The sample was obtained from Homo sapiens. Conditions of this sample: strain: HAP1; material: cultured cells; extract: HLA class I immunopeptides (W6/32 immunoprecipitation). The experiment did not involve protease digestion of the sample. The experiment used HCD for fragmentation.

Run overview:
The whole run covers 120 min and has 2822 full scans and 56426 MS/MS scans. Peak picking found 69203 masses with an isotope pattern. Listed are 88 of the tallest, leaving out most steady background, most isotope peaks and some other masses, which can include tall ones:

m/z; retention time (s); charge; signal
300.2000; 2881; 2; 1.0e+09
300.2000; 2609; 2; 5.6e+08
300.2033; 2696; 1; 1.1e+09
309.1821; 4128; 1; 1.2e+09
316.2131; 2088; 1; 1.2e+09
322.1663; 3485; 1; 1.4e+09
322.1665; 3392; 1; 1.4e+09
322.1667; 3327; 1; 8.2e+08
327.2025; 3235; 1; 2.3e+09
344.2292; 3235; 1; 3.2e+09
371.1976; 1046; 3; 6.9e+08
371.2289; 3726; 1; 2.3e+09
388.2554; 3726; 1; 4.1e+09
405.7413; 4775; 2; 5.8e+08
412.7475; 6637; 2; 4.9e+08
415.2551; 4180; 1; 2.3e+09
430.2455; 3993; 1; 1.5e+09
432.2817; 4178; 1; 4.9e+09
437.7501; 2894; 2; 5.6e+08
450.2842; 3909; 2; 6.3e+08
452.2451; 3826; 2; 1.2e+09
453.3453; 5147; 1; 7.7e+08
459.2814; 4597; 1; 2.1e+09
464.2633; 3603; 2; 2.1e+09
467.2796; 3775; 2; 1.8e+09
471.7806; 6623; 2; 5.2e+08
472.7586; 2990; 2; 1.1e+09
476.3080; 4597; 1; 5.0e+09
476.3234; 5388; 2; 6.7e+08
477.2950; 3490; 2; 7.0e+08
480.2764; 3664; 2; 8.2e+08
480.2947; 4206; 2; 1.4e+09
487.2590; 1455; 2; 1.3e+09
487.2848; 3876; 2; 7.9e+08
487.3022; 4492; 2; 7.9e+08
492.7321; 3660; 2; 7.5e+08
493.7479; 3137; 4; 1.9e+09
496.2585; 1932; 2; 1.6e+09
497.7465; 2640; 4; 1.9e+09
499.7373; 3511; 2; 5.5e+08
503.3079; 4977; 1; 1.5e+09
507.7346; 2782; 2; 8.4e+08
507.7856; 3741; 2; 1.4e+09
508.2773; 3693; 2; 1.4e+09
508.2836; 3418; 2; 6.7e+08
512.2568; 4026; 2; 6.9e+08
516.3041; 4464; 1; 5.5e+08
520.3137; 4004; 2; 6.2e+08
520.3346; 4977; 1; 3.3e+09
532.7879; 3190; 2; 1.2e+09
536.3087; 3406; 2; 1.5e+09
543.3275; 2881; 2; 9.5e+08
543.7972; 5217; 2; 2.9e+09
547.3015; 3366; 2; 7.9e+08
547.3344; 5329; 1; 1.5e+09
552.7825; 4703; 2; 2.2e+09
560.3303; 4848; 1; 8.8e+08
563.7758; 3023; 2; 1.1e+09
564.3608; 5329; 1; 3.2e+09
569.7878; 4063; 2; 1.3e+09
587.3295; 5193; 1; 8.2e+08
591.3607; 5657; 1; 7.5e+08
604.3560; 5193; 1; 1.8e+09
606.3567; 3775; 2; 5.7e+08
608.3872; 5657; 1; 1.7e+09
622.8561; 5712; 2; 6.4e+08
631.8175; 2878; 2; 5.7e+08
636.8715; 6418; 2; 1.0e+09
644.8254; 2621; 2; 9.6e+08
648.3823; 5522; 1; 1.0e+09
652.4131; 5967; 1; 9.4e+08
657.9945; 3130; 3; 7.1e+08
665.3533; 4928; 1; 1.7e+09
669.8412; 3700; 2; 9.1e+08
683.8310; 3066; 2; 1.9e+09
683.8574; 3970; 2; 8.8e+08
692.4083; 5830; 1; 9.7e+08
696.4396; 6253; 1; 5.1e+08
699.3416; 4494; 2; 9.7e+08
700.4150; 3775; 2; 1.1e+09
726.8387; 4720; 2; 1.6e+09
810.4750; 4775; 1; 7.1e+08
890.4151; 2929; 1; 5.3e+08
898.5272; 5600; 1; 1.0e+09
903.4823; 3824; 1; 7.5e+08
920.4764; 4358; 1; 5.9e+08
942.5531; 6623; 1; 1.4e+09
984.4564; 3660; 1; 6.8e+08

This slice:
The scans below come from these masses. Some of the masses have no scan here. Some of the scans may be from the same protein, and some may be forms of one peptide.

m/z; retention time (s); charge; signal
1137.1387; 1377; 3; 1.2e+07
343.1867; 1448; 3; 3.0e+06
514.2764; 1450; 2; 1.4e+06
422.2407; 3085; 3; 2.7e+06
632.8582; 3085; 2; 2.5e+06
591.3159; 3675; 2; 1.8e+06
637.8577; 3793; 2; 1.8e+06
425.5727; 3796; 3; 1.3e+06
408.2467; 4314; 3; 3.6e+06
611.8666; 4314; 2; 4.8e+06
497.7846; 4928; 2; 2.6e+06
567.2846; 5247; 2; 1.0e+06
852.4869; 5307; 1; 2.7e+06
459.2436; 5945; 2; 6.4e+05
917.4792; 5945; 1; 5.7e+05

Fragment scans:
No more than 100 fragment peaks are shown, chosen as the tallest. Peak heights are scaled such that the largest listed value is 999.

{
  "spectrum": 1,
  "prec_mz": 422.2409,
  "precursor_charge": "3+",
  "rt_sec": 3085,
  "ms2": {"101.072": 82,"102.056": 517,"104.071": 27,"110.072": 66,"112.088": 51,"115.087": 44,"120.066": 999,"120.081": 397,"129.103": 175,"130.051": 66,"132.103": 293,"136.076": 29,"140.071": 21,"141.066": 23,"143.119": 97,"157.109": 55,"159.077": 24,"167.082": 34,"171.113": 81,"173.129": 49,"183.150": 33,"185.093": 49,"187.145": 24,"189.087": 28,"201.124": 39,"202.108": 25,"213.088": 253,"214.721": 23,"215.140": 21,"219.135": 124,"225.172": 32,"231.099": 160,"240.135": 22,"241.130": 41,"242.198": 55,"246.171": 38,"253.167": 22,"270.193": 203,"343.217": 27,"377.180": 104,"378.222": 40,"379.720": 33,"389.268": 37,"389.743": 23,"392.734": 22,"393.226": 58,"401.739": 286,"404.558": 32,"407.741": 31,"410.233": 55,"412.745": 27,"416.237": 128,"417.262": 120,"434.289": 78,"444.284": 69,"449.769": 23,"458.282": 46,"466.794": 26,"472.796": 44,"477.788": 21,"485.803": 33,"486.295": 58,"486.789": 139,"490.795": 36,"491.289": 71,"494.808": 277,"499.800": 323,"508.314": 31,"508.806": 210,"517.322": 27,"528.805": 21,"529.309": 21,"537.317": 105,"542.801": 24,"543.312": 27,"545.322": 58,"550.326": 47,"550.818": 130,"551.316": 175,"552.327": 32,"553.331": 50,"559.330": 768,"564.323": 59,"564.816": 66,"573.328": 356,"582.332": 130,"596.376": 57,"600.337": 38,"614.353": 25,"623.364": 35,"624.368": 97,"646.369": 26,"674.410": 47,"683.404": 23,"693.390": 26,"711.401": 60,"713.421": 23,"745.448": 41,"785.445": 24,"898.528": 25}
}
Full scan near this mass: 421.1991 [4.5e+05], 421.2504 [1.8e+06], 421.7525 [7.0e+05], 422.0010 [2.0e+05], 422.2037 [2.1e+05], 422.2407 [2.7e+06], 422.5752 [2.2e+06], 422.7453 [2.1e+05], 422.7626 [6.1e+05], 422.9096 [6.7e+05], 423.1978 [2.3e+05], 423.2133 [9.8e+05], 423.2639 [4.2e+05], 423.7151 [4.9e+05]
Proposed sequence: RLFQTRLTET 99%
Matched peaks:
m/z 101.072: imm Q
m/z 102.056: y1-H2O
m/z 112.088: imm R-NH3
m/z 120.066: y1
m/z 120.081: imm F
m/z 187.145: internal-LT-CO
m/z 215.140: internal-LT
m/z 231.099: y2-H2O
m/z 242.198: a2
m/z 253.167: b2-NH3
m/z 270.193: b2
m/z 389.268: a3
m/z 392.734: b6-H2O(2+)
m/z 393.226: b6-NH3(2+)
m/z 401.739: b6(2+)
m/z 416.237: precursor-H2O(3+)
m/z 417.262: b3
m/z 449.769: b7-NH3(2+)
m/z 458.282: b7(2+)
m/z 499.800: b8-H2O(2+)
m/z 508.806: b8(2+)
m/z 545.322: b4
m/z 564.323: b9-H2O(2+)
m/z 564.816: b9-NH3(2+)
m/z 573.328: b9(2+)
m/z 646.369: b5
m/z 785.445: b6-NH3
m/z 898.528: b7-NH3

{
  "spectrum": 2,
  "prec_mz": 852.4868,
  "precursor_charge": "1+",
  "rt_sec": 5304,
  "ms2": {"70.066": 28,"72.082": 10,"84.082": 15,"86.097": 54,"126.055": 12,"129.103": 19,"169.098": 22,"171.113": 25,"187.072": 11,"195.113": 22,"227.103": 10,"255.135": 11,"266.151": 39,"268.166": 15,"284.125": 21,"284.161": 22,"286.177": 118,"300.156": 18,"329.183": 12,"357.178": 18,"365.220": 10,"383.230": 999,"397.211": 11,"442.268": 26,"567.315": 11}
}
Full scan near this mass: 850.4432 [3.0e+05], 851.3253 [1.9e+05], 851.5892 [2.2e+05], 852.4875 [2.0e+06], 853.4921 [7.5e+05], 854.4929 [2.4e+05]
Proposed sequence: GLLGEPPAV 75%; else GEIGLPGLP 15%
The fragments do not clearly separate these candidates.
Matched peaks for the first candidate:
m/z 70.066: imm P
m/z 72.082: imm V
m/z 86.097: imm L/I
m/z 169.098: internal-PA
m/z 171.113: b2
m/z 187.072: internal-GE
m/z 195.113: internal-PP
m/z 227.103: internal-EP
m/z 266.151: internal-PPA
m/z 268.166: y3-H2O
m/z 284.125: internal-GEP
m/z 286.177: y3
m/z 300.156: internal-LGE
m/z 365.220: y4-H2O
m/z 383.230: y4
m/z 397.211: internal-LGEP
m/z 567.315: b6

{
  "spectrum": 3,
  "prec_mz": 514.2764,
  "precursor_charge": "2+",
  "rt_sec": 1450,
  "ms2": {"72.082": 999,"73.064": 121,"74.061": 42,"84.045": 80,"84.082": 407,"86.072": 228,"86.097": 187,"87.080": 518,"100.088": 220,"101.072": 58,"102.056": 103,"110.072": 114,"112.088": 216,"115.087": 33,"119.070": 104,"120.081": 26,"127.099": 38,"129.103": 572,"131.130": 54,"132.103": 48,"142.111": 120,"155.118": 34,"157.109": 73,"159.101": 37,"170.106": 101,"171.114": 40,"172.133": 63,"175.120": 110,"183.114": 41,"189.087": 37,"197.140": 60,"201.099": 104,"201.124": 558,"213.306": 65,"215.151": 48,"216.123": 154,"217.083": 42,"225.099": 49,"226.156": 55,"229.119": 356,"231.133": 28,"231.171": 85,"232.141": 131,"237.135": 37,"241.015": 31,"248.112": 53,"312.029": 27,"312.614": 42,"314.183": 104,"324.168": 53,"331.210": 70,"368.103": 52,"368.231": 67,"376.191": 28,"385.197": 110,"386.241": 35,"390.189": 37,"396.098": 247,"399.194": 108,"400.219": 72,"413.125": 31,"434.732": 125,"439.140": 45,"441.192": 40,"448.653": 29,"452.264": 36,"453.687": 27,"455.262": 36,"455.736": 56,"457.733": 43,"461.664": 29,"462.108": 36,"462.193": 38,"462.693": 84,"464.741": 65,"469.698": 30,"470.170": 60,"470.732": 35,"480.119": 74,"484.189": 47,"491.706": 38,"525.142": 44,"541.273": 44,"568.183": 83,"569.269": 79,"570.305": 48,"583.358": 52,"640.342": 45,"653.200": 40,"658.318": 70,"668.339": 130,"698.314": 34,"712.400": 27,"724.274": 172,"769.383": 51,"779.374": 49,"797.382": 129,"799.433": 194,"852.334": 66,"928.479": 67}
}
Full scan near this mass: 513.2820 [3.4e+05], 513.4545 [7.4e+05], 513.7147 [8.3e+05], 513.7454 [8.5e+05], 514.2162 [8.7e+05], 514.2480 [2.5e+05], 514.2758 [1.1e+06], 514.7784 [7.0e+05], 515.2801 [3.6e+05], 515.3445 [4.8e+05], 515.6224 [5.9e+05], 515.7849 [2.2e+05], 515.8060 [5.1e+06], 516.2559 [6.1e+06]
Proposed sequence: VESEKSHVL 99%
Matched peaks:
m/z 72.082: imm V
m/z 84.045: imm E-H2O
m/z 84.082: imm K-NH3
m/z 86.097: imm L/I
m/z 102.056: imm E
m/z 110.072: imm H
m/z 132.103: y1
m/z 201.124: a2
m/z 229.119: b2
m/z 231.171: y2
m/z 324.168: internal-SHV
m/z 368.231: y3
m/z 390.189: b7-H2O(2+)
m/z 399.194: b7(2+)
m/z 400.219: y7(2+)
m/z 452.264: internal-KSHV
m/z 455.262: y4
m/z 455.736: y8-H2O(2+)
m/z 464.741: y8(2+)
m/z 583.358: y5
m/z 712.400: y6
m/z 769.383: a7
m/z 779.374: b7-H2O
m/z 797.382: b7
m/z 799.433: y7
m/z 928.479: y8

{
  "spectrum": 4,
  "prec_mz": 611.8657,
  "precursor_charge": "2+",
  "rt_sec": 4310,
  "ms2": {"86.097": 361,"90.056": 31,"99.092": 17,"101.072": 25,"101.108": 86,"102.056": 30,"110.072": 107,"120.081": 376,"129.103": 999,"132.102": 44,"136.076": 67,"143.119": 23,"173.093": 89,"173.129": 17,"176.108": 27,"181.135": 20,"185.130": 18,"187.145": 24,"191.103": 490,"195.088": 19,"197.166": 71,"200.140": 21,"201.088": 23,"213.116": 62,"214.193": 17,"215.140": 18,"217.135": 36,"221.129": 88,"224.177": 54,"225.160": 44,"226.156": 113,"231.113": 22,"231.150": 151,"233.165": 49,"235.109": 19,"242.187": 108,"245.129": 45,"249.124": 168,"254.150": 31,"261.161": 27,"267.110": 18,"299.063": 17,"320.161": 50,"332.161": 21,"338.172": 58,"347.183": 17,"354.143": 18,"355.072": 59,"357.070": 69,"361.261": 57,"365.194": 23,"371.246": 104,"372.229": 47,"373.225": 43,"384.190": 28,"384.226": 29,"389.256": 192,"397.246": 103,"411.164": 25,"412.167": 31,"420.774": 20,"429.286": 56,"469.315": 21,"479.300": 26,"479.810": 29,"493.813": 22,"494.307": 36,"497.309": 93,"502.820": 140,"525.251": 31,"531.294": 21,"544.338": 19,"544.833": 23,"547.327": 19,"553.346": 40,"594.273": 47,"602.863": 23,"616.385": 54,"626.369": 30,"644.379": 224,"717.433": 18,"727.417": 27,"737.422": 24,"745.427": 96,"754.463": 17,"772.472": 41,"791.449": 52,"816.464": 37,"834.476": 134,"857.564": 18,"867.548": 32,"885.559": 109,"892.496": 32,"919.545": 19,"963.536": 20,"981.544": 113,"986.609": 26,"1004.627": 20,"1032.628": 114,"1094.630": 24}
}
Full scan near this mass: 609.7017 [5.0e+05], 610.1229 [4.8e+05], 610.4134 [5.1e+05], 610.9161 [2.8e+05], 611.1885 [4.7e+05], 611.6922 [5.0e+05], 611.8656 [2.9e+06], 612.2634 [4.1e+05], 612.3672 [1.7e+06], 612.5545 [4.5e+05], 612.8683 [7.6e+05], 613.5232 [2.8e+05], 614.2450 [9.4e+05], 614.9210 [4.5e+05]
Proposed sequence: KLFPKGTIFTA 99%
Matched peaks:
m/z 86.097: imm L/I
m/z 90.056: y1
m/z 101.108: a1
m/z 120.081: imm F
m/z 173.093: y2-H2O
m/z 187.145: internal-TI-CO
m/z 191.103: y2
m/z 214.193: a2
m/z 215.140: internal-TI
m/z 217.135: internal-FP-CO
m/z 221.129: internal-FT-CO
m/z 224.177: b2-H2O
m/z 225.160: b2-NH3
m/z 226.156: internal-PK
m/z 231.113: internal-FT-H2O
m/z 233.165: internal-LF-CO
m/z 242.187: b2
m/z 245.129: internal-FP
m/z 249.124: internal-FT
m/z 261.161: internal-LF
m/z 320.161: y3-H2O
m/z 338.172: y3
m/z 361.261: a3
m/z 371.246: b3-H2O
m/z 372.229: b3-NH3
m/z 373.225: internal-FPK
m/z 384.226: internal-PKGT
m/z 389.256: b3
m/z 497.309: internal-PKGTI
m/z 602.863: precursor-H2O(2+)
m/z 644.379: internal-PKGTIF
m/z 737.422: y7
m/z 754.463: b7-H2O
m/z 772.472: b7
m/z 816.464: y8-H2O
m/z 834.476: y8
m/z 857.564: a8
m/z 867.548: b8-H2O
m/z 885.559: b8
m/z 963.536: y9-H2O
m/z 981.544: y9
m/z 1004.627: a9
m/z 1032.628: b9
m/z 1094.630: y10

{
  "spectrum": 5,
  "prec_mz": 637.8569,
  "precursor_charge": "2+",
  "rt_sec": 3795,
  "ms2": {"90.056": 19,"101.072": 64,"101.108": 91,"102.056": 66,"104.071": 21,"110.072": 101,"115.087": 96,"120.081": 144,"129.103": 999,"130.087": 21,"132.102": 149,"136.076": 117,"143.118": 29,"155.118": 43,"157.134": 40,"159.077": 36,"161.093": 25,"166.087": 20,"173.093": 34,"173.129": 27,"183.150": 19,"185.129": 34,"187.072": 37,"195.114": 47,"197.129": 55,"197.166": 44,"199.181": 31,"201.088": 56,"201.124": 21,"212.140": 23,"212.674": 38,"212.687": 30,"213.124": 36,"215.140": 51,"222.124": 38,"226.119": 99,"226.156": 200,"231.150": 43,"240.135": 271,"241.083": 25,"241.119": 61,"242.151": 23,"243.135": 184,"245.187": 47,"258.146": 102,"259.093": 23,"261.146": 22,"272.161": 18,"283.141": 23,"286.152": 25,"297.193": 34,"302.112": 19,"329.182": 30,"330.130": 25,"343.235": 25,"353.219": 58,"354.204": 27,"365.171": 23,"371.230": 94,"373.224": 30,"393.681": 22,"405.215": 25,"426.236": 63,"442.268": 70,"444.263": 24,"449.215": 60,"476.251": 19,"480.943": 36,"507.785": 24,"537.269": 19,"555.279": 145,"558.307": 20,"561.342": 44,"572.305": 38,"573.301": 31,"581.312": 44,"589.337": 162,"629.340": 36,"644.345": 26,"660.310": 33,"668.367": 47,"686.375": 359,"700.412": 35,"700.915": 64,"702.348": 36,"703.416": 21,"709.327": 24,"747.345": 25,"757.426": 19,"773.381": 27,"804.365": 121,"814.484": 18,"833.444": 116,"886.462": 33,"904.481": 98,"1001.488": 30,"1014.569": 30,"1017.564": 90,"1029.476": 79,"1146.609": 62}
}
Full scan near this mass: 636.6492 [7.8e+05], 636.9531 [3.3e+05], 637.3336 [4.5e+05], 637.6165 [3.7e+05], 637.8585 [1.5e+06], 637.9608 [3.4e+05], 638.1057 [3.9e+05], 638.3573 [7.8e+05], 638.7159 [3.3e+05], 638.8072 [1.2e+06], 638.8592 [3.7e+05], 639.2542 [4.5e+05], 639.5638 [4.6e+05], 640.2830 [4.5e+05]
Proposed sequence: KEIAFPKAEEL 99%
Matched peaks:
m/z 101.108: a1
m/z 102.056: imm E
m/z 120.081: imm F
m/z 132.102: y1
m/z 240.135: b2-H2O
m/z 241.119: b2-NH3
m/z 243.135: y2-H2O
m/z 258.146: b2
m/z 261.146: y2
m/z 297.193: internal-PKA
m/z 329.182: internal-KAE
m/z 330.130: internal-AEE
m/z 343.235: a3
m/z 353.219: b3-H2O
m/z 354.204: b3-NH3
m/z 371.230: b3
m/z 373.224: internal-FPK
m/z 426.236: internal-PKAE
m/z 442.268: b4
m/z 444.263: internal-AFPK
m/z 507.785: b9(2+)
m/z 555.279: internal-PKAEE
m/z 561.342: a5
m/z 572.305: b10(2+)
m/z 589.337: b5
m/z 629.340: precursor-NH3(2+)
m/z 814.484: b7
m/z 833.444: y7
m/z 886.462: y8-H2O
m/z 904.481: y8
m/z 1014.569: b9
m/z 1017.564: y9
m/z 1146.609: y10

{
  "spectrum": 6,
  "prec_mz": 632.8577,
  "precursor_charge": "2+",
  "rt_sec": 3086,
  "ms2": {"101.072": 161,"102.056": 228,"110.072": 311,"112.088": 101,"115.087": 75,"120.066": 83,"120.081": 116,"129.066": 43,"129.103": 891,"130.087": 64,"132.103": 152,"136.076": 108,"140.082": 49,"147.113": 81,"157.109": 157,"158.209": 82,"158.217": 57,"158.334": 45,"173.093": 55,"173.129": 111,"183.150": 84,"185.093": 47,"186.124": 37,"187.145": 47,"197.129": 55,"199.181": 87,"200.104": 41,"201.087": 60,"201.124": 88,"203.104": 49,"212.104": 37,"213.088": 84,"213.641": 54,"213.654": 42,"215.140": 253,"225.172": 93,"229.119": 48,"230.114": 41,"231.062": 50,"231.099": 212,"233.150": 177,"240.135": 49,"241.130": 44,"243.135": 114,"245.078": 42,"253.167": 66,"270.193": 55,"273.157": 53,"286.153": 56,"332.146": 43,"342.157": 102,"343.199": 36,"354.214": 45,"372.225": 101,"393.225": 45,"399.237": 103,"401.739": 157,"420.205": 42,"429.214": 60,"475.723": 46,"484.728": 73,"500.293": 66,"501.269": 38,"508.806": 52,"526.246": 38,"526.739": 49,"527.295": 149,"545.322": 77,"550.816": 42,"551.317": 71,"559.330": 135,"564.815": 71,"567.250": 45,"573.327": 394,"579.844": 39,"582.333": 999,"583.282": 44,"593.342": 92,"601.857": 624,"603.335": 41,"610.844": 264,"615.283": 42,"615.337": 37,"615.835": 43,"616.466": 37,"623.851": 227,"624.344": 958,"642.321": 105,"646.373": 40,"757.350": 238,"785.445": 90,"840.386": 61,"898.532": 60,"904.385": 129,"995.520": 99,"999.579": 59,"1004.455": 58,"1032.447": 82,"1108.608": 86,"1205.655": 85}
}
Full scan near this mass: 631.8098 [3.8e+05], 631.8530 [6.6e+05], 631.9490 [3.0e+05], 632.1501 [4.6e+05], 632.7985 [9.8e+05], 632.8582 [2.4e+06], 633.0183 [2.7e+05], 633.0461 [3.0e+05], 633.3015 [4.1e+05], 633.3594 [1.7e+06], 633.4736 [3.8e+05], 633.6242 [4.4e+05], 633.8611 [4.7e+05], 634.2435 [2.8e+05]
The same neutral mass as scan 1, in a different charge state and at about the same time. The peaks in common include scan 1's b2, b4, b5, b6(2+), b8(2+), b9(2+) and y1.
Proposed sequence: RLFQTRLTET 99%
Matched peaks:
m/z 101.072: imm Q
m/z 102.056: y1-H2O
m/z 112.088: imm R-NH3
m/z 120.066: y1
m/z 120.081: imm F
m/z 231.099: y2-H2O
m/z 253.167: b2-NH3
m/z 270.193: b2
m/z 332.146: y3-H2O
m/z 393.225: b6-NH3(2+)
m/z 401.739: b6(2+)
m/z 500.293: b8-NH3(2+)
m/z 508.806: b8(2+)
m/z 545.322: b4
m/z 564.815: b9-NH3(2+)
m/z 573.327: b9(2+)
m/z 623.851: precursor-H2O(2+)
m/z 624.344: precursor-NH3(2+)
m/z 646.373: b5
m/z 785.445: b6-NH3
m/z 898.532: b7-NH3
m/z 995.520: y8
m/z 999.579: b8-NH3
m/z 1108.608: y9

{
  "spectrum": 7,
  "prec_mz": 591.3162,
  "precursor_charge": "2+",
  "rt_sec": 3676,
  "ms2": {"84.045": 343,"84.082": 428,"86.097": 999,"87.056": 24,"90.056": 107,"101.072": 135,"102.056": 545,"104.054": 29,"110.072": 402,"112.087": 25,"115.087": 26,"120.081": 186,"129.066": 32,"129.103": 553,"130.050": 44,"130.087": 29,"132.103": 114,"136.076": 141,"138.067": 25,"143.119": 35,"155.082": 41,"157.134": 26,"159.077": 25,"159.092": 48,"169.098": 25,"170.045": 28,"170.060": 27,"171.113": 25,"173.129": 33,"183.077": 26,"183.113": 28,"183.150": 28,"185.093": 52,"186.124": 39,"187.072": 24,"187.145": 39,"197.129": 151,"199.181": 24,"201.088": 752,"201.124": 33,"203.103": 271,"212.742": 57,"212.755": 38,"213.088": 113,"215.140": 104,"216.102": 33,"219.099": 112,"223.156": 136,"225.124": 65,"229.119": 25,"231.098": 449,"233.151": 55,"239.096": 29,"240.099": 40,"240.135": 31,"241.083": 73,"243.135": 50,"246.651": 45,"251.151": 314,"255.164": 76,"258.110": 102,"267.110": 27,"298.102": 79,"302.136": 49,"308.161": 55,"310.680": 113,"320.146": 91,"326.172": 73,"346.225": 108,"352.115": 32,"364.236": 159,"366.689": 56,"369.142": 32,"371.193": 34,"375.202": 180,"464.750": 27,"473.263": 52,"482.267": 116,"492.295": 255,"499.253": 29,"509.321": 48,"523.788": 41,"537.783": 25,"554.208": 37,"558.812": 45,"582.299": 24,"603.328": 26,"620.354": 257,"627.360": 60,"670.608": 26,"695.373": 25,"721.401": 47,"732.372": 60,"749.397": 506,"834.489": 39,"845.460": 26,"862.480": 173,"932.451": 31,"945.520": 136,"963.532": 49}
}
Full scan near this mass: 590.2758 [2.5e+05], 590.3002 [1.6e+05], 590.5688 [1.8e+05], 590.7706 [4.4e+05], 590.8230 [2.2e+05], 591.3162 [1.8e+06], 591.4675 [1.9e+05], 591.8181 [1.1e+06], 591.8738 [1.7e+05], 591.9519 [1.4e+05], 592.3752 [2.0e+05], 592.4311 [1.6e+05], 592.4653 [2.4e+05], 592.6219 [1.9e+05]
Proposed sequence: HLLQQELTEA 99%
Matched peaks:
m/z 84.045: imm E-H2O
m/z 86.097: imm L/I
m/z 90.056: y1
m/z 101.072: imm Q
m/z 102.056: imm E
m/z 110.072: imm H
m/z 187.145: internal-LT-CO
m/z 197.129: internal-LT-H2O
m/z 201.088: y2-H2O
m/z 203.103: internal-TE-CO
m/z 213.088: internal-TE-H2O
m/z 215.140: internal-LT
m/z 219.099: y2
m/z 223.156: a2
m/z 225.124: internal-EL-H2O
m/z 231.098: internal-TE
m/z 240.099: internal-QE-H2O
m/z 243.135: internal-EL
m/z 251.151: b2
m/z 258.110: internal-QE
m/z 302.136: y3-H2O
m/z 310.680: b5(2+)
m/z 320.146: y3
m/z 346.225: b3-H2O
m/z 364.236: b3
m/z 366.689: b6-NH3(2+)
m/z 371.193: internal-QEL
m/z 375.202: b6(2+)
m/z 473.263: b8-H2O(2+)
m/z 482.267: b8(2+)
m/z 492.295: b4
m/z 499.253: internal-LQQE
m/z 537.783: b9-H2O(2+)
m/z 603.328: b5-NH3
m/z 620.354: b5
m/z 721.401: a6
m/z 732.372: b6-NH3
m/z 749.397: b6
m/z 834.489: a7
m/z 845.460: b7-NH3
m/z 862.480: b7
m/z 945.520: b8-H2O
m/z 963.532: b8

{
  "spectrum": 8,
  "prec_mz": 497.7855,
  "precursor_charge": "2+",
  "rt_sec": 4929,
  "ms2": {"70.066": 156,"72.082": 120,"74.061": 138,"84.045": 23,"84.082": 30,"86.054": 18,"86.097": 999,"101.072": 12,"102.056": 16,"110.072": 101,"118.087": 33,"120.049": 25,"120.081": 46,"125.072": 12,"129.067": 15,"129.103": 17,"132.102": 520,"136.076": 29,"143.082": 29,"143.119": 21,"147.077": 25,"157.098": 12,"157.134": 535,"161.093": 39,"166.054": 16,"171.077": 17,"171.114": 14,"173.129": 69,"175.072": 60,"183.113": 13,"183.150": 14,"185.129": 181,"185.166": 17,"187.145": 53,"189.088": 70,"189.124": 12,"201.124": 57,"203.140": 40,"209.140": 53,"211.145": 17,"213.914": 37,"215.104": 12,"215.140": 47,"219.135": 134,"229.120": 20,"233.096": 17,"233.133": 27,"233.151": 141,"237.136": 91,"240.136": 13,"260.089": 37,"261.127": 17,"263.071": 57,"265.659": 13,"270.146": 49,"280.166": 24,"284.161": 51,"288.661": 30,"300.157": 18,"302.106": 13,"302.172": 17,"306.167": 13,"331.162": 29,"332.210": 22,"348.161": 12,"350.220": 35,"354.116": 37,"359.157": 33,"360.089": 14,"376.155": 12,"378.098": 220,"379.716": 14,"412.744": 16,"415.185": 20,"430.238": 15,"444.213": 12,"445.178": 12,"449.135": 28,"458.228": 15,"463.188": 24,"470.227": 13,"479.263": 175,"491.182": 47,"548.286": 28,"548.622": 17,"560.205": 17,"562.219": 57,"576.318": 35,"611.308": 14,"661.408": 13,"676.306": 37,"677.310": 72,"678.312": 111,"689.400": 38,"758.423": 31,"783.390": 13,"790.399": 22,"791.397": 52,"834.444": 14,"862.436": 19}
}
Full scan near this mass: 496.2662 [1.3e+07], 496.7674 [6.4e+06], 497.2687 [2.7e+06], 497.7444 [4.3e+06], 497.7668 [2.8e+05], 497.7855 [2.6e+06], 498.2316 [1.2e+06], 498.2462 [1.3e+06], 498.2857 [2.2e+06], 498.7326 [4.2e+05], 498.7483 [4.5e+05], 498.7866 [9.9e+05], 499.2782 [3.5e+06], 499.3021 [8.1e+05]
Proposed sequence: HVLEPLSSL 99%
Matched peaks:
m/z 70.066: imm P
m/z 72.082: imm V
m/z 84.045: imm E-H2O
m/z 86.097: imm L/I
m/z 102.056: imm E
m/z 110.072: imm H
m/z 132.102: y1
m/z 147.077: internal-SS-CO
m/z 175.072: internal-SS
m/z 183.150: internal-PL-CO
m/z 201.124: y2-H2O
m/z 209.140: a2
m/z 211.145: internal-PL
m/z 219.135: y2
m/z 237.136: b2
m/z 240.136: b4(2+)
m/z 288.661: b5(2+)
m/z 306.167: y3
m/z 332.210: b3-H2O
m/z 350.220: b3
m/z 379.716: b7-H2O(2+)
m/z 479.263: b4
m/z 576.318: b5
m/z 661.408: a6
m/z 689.400: b6

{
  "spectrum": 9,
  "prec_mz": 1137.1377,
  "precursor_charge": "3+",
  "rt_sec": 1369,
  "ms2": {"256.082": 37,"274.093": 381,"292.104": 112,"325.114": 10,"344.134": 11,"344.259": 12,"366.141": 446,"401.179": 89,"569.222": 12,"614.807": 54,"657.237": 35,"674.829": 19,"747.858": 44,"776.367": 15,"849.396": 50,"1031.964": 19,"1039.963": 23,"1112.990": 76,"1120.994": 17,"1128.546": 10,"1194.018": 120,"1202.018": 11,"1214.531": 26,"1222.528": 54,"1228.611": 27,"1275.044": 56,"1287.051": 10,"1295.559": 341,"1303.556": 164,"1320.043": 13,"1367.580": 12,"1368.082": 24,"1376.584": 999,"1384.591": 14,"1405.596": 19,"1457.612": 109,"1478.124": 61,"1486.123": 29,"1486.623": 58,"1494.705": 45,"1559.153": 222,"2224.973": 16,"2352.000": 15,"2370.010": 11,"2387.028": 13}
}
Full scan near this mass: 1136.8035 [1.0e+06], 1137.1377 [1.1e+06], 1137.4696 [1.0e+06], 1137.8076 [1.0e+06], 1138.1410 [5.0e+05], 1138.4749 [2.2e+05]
Proposed sequence: unknown

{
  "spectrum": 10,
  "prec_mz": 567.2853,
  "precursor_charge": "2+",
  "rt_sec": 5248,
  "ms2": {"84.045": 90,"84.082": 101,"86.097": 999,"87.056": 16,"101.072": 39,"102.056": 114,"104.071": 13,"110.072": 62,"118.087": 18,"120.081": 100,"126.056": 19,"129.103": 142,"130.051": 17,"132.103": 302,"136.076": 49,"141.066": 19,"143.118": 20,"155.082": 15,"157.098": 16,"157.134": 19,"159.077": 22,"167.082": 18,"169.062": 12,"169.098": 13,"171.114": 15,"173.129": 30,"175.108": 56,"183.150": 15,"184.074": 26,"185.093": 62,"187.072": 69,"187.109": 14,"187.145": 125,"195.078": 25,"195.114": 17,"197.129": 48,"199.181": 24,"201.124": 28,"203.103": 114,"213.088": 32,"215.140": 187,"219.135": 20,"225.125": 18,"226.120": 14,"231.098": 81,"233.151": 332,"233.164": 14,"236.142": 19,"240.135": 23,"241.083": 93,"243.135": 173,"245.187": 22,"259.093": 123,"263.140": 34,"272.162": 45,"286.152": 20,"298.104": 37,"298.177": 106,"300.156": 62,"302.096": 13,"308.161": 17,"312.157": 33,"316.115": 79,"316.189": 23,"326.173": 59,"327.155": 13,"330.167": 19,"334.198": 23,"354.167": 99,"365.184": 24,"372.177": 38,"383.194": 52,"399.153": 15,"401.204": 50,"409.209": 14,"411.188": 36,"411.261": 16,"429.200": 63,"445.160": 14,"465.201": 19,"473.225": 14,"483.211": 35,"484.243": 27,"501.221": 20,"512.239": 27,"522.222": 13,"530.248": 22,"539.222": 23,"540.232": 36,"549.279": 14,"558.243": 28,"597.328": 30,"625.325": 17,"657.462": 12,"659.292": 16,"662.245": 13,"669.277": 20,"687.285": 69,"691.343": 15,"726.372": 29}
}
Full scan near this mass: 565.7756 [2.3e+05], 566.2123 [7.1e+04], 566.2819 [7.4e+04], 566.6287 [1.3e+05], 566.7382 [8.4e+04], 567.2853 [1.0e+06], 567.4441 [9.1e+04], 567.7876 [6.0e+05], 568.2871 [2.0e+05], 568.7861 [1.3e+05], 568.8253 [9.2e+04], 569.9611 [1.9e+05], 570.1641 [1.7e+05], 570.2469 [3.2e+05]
Proposed sequence: EELEGEITTL 99%
Matched peaks:
m/z 84.045: imm E-H2O
m/z 86.097: imm L/I
m/z 102.056: a1
m/z 132.103: y1
m/z 159.077: internal-EG-CO
m/z 169.062: internal-EG-H2O
m/z 175.108: internal-TT-CO
m/z 185.093: internal-TT-H2O
m/z 187.072: internal-EG
m/z 203.103: internal-TT
m/z 215.140: y2-H2O
m/z 225.125: internal-EL-H2O
m/z 231.098: a2
m/z 233.151: y2
m/z 241.083: b2-H2O
m/z 243.135: internal-EL
m/z 259.093: b2
m/z 298.104: internal-EGE-H2O
m/z 300.156: internal-LEG
m/z 316.115: internal-EGE
m/z 316.189: y3-H2O
m/z 334.198: y3
m/z 354.167: b3-H2O
m/z 372.177: b3
m/z 401.204: internal-GEIT
m/z 429.200: internal-ELEG
m/z 473.225: a4
m/z 483.211: b4-H2O
m/z 501.221: b4
m/z 530.248: a5
m/z 540.232: b5-H2O
m/z 558.243: b5
m/z 659.292: a6
m/z 669.277: b6-H2O
m/z 687.285: b6

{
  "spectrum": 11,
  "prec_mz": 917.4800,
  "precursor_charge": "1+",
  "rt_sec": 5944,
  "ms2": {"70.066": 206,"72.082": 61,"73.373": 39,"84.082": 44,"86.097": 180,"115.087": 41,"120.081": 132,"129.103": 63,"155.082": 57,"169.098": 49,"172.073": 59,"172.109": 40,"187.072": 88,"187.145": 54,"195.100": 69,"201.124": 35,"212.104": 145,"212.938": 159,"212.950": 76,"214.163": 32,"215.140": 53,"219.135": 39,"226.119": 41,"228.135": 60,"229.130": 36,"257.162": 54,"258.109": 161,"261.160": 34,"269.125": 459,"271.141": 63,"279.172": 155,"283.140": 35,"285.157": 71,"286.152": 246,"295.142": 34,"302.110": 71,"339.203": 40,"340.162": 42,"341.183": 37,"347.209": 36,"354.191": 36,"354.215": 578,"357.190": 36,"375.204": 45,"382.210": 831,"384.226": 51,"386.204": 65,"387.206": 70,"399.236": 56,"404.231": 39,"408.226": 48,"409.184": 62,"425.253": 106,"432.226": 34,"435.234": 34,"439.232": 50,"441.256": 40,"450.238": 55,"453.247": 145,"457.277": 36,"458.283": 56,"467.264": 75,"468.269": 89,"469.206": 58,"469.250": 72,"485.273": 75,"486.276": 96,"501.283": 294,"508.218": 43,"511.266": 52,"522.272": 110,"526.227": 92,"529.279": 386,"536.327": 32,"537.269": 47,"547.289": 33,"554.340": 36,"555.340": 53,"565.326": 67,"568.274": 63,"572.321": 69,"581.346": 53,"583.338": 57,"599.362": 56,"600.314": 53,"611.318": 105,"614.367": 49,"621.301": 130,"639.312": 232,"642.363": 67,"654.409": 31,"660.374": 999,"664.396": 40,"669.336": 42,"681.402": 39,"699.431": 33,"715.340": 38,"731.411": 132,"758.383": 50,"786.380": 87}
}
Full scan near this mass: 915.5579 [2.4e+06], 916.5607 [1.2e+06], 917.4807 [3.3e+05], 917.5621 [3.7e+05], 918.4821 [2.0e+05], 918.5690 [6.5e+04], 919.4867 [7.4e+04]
Proposed sequence: GEAPGGGLFL 99%
Matched peaks:
m/z 70.066: imm P
m/z 86.097: imm L/I
m/z 120.081: imm F
m/z 172.073: internal-GGG
m/z 187.072: b2
m/z 212.104: internal-PGG
m/z 226.119: internal-APG
m/z 228.135: internal-GGL
m/z 258.109: b3
m/z 261.160: y2-H2O
m/z 269.125: internal-PGGG
m/z 279.172: y2
m/z 283.140: internal-APGG
m/z 285.157: internal-GGGL
m/z 375.204: internal-GGLF
m/z 382.210: internal-PGGGL
m/z 469.206: b6
m/z 508.218: b7-H2O
m/z 526.227: b7
m/z 529.279: internal-PGGGLF
m/z 611.318: a8
m/z 621.301: b8-H2O
m/z 639.312: b8
m/z 660.374: y7
m/z 731.411: y8
m/z 758.383: a9
m/z 786.380: b9

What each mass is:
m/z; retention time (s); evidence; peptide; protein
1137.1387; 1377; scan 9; unknown; -
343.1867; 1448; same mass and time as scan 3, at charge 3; VESEKSHVL; DPH7
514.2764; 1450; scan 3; VESEKSHVL; DPH7
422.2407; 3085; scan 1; RLFQTRLTET; BUB1
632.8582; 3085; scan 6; RLFQTRLTET; BUB1
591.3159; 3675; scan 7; HLLQQELTEA; BST2
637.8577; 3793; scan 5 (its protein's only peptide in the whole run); KEIAFPKAEEL; STAMBP (rests on one peptide)
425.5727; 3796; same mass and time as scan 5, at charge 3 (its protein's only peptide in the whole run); KEIAFPKAEEL; STAMBP (rests on one peptide)
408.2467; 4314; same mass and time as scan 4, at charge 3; KLFPKGTIFTA; BUB1
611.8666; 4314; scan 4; KLFPKGTIFTA; BUB1
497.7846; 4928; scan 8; HVLEPLSSL; DPH7
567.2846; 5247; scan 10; EELEGEITTL; BST2
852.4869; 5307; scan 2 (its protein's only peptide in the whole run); GLLGEPPAV (uncertain); RAVER2, if the peptide is right (rests on one peptide)
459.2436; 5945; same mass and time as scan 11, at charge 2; GEAPGGGLFL; KIRREL2
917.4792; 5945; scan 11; GEAPGGGLFL; KIRREL2

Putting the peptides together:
- Scans 1, 4 and 6: 2 peptides of Mitotic checkpoint serine/threonine-protein kinase BUB1 (BUB1, O43683). These scans cover residues 141-150 and 954-964 of its 1085 residues.
- Scans 3 and 8: 2 peptides of Diphthine methyltransferase (DPH7, Q9BTV6). These scans cover residues 122-136 of its 452 residues.
- Scans 7 and 10: 2 peptides of Bone marrow stromal antigen 2 (BST2, Q10589). These scans cover residues 68-77 and 114-123 of its 180 residues.